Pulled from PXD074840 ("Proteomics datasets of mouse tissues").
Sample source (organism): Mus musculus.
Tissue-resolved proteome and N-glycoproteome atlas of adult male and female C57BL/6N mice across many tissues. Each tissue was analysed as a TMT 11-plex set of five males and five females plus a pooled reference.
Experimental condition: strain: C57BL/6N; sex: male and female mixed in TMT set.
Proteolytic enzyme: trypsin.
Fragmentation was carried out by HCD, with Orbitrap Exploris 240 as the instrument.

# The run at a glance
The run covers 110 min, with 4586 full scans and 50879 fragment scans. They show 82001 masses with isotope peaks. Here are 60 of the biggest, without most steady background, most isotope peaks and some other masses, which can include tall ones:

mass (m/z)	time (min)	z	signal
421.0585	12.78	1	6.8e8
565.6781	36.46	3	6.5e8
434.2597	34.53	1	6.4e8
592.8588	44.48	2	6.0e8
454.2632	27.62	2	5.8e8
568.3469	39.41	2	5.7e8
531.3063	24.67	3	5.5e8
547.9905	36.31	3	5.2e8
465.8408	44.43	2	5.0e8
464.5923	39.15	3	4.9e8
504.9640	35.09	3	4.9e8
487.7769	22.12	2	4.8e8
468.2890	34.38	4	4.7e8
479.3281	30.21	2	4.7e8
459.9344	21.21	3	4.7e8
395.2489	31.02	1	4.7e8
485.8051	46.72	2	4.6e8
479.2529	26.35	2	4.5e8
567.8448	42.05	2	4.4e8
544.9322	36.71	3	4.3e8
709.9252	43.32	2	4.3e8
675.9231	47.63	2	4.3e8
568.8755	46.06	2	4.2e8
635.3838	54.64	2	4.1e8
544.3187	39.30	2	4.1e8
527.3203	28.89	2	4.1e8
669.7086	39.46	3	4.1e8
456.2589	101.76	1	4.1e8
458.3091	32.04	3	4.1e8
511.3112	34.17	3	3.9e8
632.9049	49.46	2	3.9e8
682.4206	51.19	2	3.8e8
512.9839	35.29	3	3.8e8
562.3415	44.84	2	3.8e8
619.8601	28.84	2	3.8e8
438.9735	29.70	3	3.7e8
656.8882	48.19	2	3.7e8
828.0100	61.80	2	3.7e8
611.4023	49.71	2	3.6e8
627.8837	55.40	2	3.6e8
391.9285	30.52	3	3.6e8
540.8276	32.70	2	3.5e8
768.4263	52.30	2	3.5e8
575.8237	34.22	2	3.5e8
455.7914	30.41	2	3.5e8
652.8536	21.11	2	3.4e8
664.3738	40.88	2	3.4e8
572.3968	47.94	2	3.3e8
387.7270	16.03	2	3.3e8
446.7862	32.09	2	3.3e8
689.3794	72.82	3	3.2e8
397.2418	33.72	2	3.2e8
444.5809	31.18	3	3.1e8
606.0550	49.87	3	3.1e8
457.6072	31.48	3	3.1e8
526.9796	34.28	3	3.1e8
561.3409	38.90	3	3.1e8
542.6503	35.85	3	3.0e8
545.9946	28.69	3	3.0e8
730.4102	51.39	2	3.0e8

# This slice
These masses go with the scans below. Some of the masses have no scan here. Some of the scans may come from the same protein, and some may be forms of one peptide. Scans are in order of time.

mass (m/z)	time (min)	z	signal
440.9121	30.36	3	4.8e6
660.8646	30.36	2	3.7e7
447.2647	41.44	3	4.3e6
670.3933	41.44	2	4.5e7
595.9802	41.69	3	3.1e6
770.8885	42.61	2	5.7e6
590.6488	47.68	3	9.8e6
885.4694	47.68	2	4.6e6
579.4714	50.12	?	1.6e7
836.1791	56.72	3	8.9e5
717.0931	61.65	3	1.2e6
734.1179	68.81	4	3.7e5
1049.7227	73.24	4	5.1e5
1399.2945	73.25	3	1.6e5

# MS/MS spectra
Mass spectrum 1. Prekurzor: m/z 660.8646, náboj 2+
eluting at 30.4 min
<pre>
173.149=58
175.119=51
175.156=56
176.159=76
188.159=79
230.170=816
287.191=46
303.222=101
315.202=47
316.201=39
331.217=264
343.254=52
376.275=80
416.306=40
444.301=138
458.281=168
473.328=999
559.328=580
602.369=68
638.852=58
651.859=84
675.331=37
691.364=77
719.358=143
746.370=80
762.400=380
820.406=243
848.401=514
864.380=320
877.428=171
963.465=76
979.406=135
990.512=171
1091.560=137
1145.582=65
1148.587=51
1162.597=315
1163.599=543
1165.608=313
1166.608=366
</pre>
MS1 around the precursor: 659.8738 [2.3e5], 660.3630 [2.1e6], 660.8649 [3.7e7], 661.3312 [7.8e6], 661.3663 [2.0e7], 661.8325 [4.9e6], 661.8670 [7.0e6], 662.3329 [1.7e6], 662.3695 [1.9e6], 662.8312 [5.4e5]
Proposed sequence: [TMT6plex]-TLDC[Carbamidomethyl]EPK[TMT6plex]
Estimated probability: 99%
Next best: none found
Ion assignments: 230.170 = intact tag | 303.222 = a1 | 331.217 = b1 | 376.275 = y1 | 416.306 = a2 | 444.301 = b2 | 473.328 = y2 | 559.328 = b3 | 602.369 = y3 | 651.859 = parent-H2O++ | 691.364 = a4 | 719.358 = b4 | 762.400 = y4 | 820.406 = a5 | 848.401 = b5 | 877.428 = y5 | 990.512 = y6

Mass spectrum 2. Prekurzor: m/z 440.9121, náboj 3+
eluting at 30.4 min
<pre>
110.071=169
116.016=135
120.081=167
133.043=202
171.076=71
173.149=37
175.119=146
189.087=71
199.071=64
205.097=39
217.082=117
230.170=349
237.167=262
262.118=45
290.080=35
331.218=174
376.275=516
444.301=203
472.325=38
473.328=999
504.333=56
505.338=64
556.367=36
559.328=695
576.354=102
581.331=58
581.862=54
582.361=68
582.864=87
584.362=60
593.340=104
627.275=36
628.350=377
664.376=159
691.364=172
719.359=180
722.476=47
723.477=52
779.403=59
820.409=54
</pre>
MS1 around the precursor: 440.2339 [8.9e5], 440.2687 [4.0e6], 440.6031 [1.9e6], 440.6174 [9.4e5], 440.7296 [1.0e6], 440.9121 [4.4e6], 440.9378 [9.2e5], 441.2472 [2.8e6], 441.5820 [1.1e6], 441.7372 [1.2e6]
Same neutral mass as scan 1, in a different charge state and at about the same time. The peaks in common include that scan's b1, b2, b3, b4, y1 and y2.
Proposed sequence: [TMT6plex]-TLDC[Carbamidomethyl]EPK[TMT6plex]
Estimated probability: 99%
Next best: none found
Ion assignments: 133.043 = imm C(cam) | 230.170 = intact tag | 237.167 = y2++ | 290.080 = internal C[Carbamidomethyl]E | 331.218 = b1 | 376.275 = y1 | 444.301 = b2 | 473.328 = y2 | 559.328 = b3 | 584.362 = y3-H2O | 691.364 = a4 | 719.359 = b4

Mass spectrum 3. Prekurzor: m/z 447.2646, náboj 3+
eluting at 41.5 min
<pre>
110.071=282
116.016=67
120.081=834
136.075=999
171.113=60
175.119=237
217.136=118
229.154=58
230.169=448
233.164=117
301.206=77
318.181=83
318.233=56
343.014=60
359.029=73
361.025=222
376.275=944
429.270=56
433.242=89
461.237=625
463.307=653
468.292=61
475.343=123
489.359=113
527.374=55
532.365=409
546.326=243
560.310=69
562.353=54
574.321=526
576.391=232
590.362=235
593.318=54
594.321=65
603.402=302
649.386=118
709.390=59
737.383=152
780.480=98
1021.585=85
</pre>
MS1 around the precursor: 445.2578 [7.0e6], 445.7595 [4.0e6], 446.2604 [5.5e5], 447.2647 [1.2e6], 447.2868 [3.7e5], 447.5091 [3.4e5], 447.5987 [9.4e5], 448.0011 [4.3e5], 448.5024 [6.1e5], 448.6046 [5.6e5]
Proposed sequence: [TMT6plex]-AC[Carbamidomethyl]LYAGVK[TMT6plex]
Estimated probability: 99%
Next best: none found
Ion assignments: 136.075 = imm Y | 230.169 = intact tag | 301.206 = b1 | 376.275 = y1 | 433.242 = a2 | 461.237 = b2 | 475.343 = y2 | 532.365 = y3 | 546.326 = a3 | 574.321 = b3 | 603.402 = y4 | 709.390 = a4 | 737.383 = b4

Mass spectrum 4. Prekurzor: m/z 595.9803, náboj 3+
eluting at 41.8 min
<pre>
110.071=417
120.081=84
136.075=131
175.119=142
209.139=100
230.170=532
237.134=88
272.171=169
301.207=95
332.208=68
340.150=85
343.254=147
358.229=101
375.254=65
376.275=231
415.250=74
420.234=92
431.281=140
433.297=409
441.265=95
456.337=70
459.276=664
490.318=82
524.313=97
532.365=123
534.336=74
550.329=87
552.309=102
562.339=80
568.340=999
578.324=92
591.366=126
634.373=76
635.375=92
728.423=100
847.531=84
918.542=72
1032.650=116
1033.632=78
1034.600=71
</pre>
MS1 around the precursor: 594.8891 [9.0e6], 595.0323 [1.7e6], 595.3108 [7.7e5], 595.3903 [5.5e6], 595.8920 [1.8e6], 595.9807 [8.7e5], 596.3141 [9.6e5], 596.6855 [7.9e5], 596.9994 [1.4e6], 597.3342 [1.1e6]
Proposed sequence: [TMT6plex]-QMYM[Oxidation]SLPQGEK[TMT6plex]
Estimated probability: 30%
Next best: [TMT6plex]-QM[Oxidation]YMSLPQGEK[TMT6plex] [20%]; none of these [50%]
Ion assignments, assuming the first: 136.075 = imm Y | 230.170 = intact tag | 358.229 = b1 | 376.275 = y1 | 562.339 = y3

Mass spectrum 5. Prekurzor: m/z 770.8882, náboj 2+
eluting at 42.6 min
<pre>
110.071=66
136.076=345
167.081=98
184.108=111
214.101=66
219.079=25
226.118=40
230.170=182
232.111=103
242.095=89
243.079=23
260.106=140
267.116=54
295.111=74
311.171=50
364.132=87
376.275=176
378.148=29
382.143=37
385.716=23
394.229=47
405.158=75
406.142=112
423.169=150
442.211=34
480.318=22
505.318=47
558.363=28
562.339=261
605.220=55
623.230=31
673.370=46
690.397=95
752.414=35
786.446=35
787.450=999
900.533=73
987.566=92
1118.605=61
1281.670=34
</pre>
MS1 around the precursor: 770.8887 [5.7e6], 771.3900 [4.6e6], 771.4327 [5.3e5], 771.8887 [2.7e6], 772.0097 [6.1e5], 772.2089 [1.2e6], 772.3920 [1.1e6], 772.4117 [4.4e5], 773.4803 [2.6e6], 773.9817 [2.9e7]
Proposed sequence: QMYMSLPQGEK[TMT6plex]
Estimated probability: 99%
Next best: none found
Ion assignments: 136.076 = imm Y | 219.079 = internal MS | 226.118 = internal PQ | 230.170 = intact tag | 232.111 = a2 | 242.095 = b2-H2O | 243.079 = b2-NH3 | 260.106 = b2 | 267.116 = internal MY-CO | 295.111 = internal MY | 364.132 = internal YMS-H2O | 376.275 = y1 | 382.143 = internal YMS | 385.716 = y5-NH3++ | 394.229 = y5++ | 405.158 = b3-H2O | 406.142 = b3-NH3 | 423.169 = b3 | 505.318 = y2 | 562.339 = y3 | 623.230 = b5-H2O | 673.370 = y4-NH3 | 690.397 = y4 | 787.450 = y5 | 900.533 = y6 | 987.566 = y7 | 1118.605 = y8 | 1281.670 = y9

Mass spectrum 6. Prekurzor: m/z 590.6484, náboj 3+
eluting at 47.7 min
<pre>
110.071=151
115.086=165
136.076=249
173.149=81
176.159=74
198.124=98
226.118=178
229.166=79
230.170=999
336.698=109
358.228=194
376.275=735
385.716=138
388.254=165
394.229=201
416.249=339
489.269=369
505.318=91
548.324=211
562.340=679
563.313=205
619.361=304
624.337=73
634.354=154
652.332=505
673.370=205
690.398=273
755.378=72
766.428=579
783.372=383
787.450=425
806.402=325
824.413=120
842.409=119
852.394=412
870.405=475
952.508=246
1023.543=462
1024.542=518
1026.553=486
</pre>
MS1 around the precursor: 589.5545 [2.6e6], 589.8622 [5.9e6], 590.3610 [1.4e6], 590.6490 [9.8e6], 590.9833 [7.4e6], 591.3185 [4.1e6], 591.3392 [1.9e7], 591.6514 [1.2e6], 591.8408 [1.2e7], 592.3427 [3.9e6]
Against scan 5, this peptide measures about 229.16 Da heavier. Recurring here: that scan's y1, y2, y3, y4, y5 and y5++. Moved by the same mass: scan 5's b2 to 489.269, b3 to 652.332.
Proposed sequence: [TMT6plex]-QMYMSLPQGEK[TMT6plex]
Estimated probability: 99%
Next best: none found
Ion assignments: 136.076 = imm Y | 198.124 = internal PQ-CO | 226.118 = internal PQ | 230.170 = intact tag | 336.698 = y4-H2O++ | 358.228 = b1 | 376.275 = y1 | 385.716 = y5-NH3++ | 394.229 = y5++ | 489.269 = b2 | 505.318 = y2 | 562.340 = y3 | 624.337 = a3 | 652.332 = b3 | 673.370 = y4-NH3 | 690.398 = y4 | 755.378 = a4 | 783.372 = b4 | 787.450 = y5 | 842.409 = a5 | 852.394 = b5-H2O | 870.405 = b5

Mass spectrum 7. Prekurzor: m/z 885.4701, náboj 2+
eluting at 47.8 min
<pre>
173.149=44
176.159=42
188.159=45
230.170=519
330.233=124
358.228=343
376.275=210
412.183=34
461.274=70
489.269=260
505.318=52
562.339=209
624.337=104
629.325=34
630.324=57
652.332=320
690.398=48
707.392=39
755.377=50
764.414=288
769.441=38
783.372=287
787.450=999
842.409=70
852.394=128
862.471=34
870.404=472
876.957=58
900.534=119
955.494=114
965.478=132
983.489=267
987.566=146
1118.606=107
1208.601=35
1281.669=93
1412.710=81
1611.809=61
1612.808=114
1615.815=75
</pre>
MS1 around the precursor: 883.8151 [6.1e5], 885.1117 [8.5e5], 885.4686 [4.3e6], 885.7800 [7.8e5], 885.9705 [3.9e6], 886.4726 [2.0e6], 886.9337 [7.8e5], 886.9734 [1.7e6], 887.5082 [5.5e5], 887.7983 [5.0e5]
The same neutral mass as scan 6, at another charge and at about the same time. Recurring here: scan 6's b3, b4, b5, y1, y2, y3, y4 and y5.
Proposed sequence: [TMT6plex]-QMYMSLPQGEK[TMT6plex]
Estimated probability: 99%
Next best: none found
Ion assignments: 230.170 = intact tag | 330.233 = a1 | 358.228 = b1 | 376.275 = y1 | 412.183 = internal PQGE | 461.274 = a2 | 489.269 = b2 | 505.318 = y2 | 562.339 = y3 | 624.337 = a3 | 652.332 = b3 | 690.398 = y4 | 755.377 = a4 | 769.441 = y5-H2O | 783.372 = b4 | 787.450 = y5 | 842.409 = a5 | 852.394 = b5-H2O | 870.404 = b5 | 876.957 = parent-NH3++ | 900.534 = y6 | 955.494 = a6 | 965.478 = b6-H2O | 983.489 = b6 | 987.566 = y7 | 1118.606 = y8 | 1208.601 = b8 | 1281.669 = y9 | 1412.710 = y10

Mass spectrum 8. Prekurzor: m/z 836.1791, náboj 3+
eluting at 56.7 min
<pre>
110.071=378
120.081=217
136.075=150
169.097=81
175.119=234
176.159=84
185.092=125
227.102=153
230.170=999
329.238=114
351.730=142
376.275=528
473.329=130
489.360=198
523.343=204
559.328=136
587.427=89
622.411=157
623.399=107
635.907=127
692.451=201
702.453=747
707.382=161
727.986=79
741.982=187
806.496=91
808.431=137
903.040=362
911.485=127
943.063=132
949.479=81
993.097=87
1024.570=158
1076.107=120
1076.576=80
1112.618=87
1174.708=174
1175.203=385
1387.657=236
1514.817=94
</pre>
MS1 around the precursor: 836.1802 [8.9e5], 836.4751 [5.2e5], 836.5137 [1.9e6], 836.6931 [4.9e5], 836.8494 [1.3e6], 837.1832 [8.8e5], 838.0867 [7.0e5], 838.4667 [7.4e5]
Proposed sequence: [TMT6plex]-K[TMT6plex]DPNK[TMT6plex]LVLC[Carbamidomethyl]EVFK[TMT6plex]
Estimated probability: 99%
Next best: none found
Ion assignments: 120.081 = imm F | 230.170 = intact tag | 351.730 = b2++ | 376.275 = y1 | 523.343 = y2 | 587.427 = b1 | 622.411 = y3 | 635.907 = b5++ | 692.451 = b6++ | 702.453 = b2 | 741.982 = b7++ | 903.040 = y11++ | 911.485 = y5 | 943.063 = b10++ | 1024.570 = y6

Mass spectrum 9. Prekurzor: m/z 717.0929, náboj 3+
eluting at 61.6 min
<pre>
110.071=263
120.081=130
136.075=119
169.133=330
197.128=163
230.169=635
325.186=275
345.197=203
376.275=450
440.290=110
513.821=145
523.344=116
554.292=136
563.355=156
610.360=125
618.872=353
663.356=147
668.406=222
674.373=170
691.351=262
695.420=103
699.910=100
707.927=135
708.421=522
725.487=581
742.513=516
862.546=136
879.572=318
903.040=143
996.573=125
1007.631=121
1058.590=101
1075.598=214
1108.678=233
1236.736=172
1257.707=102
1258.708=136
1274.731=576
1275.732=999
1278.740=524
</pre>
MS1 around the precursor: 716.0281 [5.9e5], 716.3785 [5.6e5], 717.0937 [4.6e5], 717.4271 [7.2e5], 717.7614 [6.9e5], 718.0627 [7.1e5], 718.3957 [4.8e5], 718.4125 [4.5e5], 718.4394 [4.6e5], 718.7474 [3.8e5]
Compared with scan 8, this peptide measures about 357.26 Da lighter. The peaks in common include that scan's y1, y2 and y11++. Moved by the same mass, divided by the ion's charge: scan 8's b2 to 345.197 (b1 here), b6++ to 513.821 (b5++ here), b7++ to 563.355 (b6++ here).
Proposed sequence: [TMT6plex]-DPNK[TMT6plex]LVLC[Carbamidomethyl]EVFK[TMT6plex]
Estimated probability: 99%
Next best: none found
Ion assignments: 120.081 = imm F | 230.169 = intact tag | 345.197 = b1 | 376.275 = y1 | 513.821 = b5++ | 523.344 = y2 | 563.355 = b6++ | 699.910 = b8++ | 903.040 = y11++ | 1108.678 = b6-NH3

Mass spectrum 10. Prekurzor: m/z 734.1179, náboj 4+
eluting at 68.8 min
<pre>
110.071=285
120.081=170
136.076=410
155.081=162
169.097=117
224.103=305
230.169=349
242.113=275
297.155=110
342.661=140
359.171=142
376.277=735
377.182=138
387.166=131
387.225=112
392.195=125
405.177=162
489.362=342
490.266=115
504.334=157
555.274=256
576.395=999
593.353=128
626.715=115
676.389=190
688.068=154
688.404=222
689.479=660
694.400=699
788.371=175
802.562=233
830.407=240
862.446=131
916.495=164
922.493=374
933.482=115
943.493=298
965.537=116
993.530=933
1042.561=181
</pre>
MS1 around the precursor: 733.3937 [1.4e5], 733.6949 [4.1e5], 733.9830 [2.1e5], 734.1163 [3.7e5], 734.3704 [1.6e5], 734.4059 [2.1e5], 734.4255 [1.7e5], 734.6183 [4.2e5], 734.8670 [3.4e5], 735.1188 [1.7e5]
Proposed sequence: [TMT6plex]-ITGTNAEVMPAQWEFQIGPC[Carbamidomethyl]EGIR
Estimated probability: 60%
Next best: none of these [40%]
Ion assignments: 120.081 = imm F | 230.169 = intact tag | 788.371 = y7 | 916.495 = b7

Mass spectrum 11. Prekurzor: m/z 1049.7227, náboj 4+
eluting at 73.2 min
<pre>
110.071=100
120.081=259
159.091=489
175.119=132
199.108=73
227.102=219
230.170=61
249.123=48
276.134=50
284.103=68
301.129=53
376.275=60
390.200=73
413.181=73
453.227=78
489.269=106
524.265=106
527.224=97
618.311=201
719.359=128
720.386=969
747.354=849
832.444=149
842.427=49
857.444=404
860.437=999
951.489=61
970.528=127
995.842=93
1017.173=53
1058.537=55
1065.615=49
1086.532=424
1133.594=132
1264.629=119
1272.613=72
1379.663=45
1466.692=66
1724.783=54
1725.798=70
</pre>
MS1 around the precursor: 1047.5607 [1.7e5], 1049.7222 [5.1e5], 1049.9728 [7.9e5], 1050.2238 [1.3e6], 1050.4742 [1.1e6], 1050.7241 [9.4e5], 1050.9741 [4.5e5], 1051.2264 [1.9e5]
Proposed sequence: [TMT6plex]-C[Carbamidomethyl]VEELPEWNFDGSSTFQSEGSNSDMYLHPVAMFR
Estimated probability: 99%
Next best: none found
Ion assignments: 110.071 = imm H | 120.081 = imm F | 159.091 = imm W | 175.119 = y1 | 199.108 = internal PE-CO | 227.102 = internal PE | 230.170 = intact tag | 249.123 = internal TF | 276.134 = internal FQ | 301.129 = internal WN | 390.200 = b1 | 413.181 = internal PEW | 453.227 = y3 | 489.269 = b2 | 524.265 = y4 | 527.224 = internal PEWN | 618.311 = b3 | 719.359 = a4 | 720.386 = y6 | 747.354 = b4 | 832.444 = a5 | 842.427 = b5-H2O | 857.444 = y7 | 860.437 = b5 | 970.528 = y8 | 1058.537 = a7 | 1086.532 = b7 | 1133.594 = y9 | 1264.629 = y10 | 1272.613 = b8 | 1379.663 = y11 | 1466.692 = y12 | 1724.783 = y15 | 1725.798 = y15 iso1

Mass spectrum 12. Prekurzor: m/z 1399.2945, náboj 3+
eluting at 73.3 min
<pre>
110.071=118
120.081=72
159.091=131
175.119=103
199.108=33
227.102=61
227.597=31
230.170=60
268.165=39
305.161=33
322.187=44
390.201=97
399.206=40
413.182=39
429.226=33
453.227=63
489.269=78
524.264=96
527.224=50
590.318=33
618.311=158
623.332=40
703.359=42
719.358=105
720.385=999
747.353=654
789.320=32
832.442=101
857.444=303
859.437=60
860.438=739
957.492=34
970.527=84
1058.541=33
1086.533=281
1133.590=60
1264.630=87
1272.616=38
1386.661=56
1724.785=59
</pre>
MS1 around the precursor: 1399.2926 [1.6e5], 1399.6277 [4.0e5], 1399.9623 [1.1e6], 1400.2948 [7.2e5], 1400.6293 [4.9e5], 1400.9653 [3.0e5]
Same neutral mass as scan 11, in a different charge state and at about the same time. Shared peaks include scan 11's y3, y4, y6, y7, y8, y9, y10 and y15.
Proposed sequence: [TMT6plex]-C[Carbamidomethyl]VEELPEWNFDGSSTFQSEGSNSDMYLHPVAMFR
Estimated probability: 99%
Next best: none found
Ion assignments: 110.071 = imm H | 120.081 = imm F | 159.091 = imm W | 175.119 = y1 | 199.108 = internal PE-CO | 227.102 = internal PE | 230.170 = intact tag | 268.165 = internal PVA | 305.161 = y2-NH3 | 322.187 = y2 | 390.201 = b1 | 399.206 = internal PVAM | 413.182 = internal PEW | 429.226 = y7++ | 453.227 = y3 | 489.269 = b2 | 524.264 = y4 | 527.224 = internal PEWN | 590.318 = a3 | 618.311 = b3 | 623.332 = y5 | 703.359 = y6-NH3 | 719.358 = a4 | 720.385 = y6 | 747.353 = b4 | 789.320 = internal PEWNFD | 832.442 = a5 | 857.444 = y7 | 860.438 = b5 | 957.492 = b6 | 970.527 = y8 | 1058.541 = a7 | 1086.533 = b7 | 1133.590 = y9 | 1264.630 = y10 | 1272.616 = b8 | 1386.661 = b9 | 1724.785 = y15

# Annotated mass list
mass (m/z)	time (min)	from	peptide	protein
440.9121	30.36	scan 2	[TMT6plex]-TLDC[Carbamidomethyl]EPK[TMT6plex]	Glul
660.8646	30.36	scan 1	[TMT6plex]-TLDC[Carbamidomethyl]EPK[TMT6plex]	Glul
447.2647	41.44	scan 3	[TMT6plex]-AC[Carbamidomethyl]LYAGVK[TMT6plex]	Glul
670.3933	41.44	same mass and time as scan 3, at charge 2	[TMT6plex]-AC[Carbamidomethyl]LYAGVK[TMT6plex]	Glul
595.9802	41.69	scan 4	[TMT6plex]-QMYM[Oxidation]SLPQGEK[TMT6plex] (only a guess)	Glul, if the peptide is right
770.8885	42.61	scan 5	QMYMSLPQGEK[TMT6plex]	Glul
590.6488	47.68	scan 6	[TMT6plex]-QMYMSLPQGEK[TMT6plex]	Glul
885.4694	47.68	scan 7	[TMT6plex]-QMYMSLPQGEK[TMT6plex]	Glul
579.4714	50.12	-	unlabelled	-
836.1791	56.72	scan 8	[TMT6plex]-K[TMT6plex]DPNK[TMT6plex]LVLC[Carbamidomethyl]EVFK[TMT6plex]	Glul
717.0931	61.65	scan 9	[TMT6plex]-DPNK[TMT6plex]LVLC[Carbamidomethyl]EVFK[TMT6plex]	Glul
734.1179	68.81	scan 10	[TMT6plex]-ITGTNAEVMPAQWEFQIGPC[Carbamidomethyl]EGIR (uncertain)	Glul, if the peptide is right
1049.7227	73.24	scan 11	[TMT6plex]-C[Carbamidomethyl]VEELPEWNFDGSSTFQSEGSNSDMYLHPVAMFR	Glul
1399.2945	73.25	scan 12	[TMT6plex]-C[Carbamidomethyl]VEELPEWNFDGSSTFQSEGSNSDMYLHPVAMFR	Glul

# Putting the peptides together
- Scans 1, 2, 3, 5, 6, 7, 8, 9, 11 and 12: 6 peptides of Glutamine synthetase (Glul, P15105). These scans cover residues 15-25, 46-86, 91-103 and 182-189 of its 373 residues. Scans 4 and 10 may belong here too.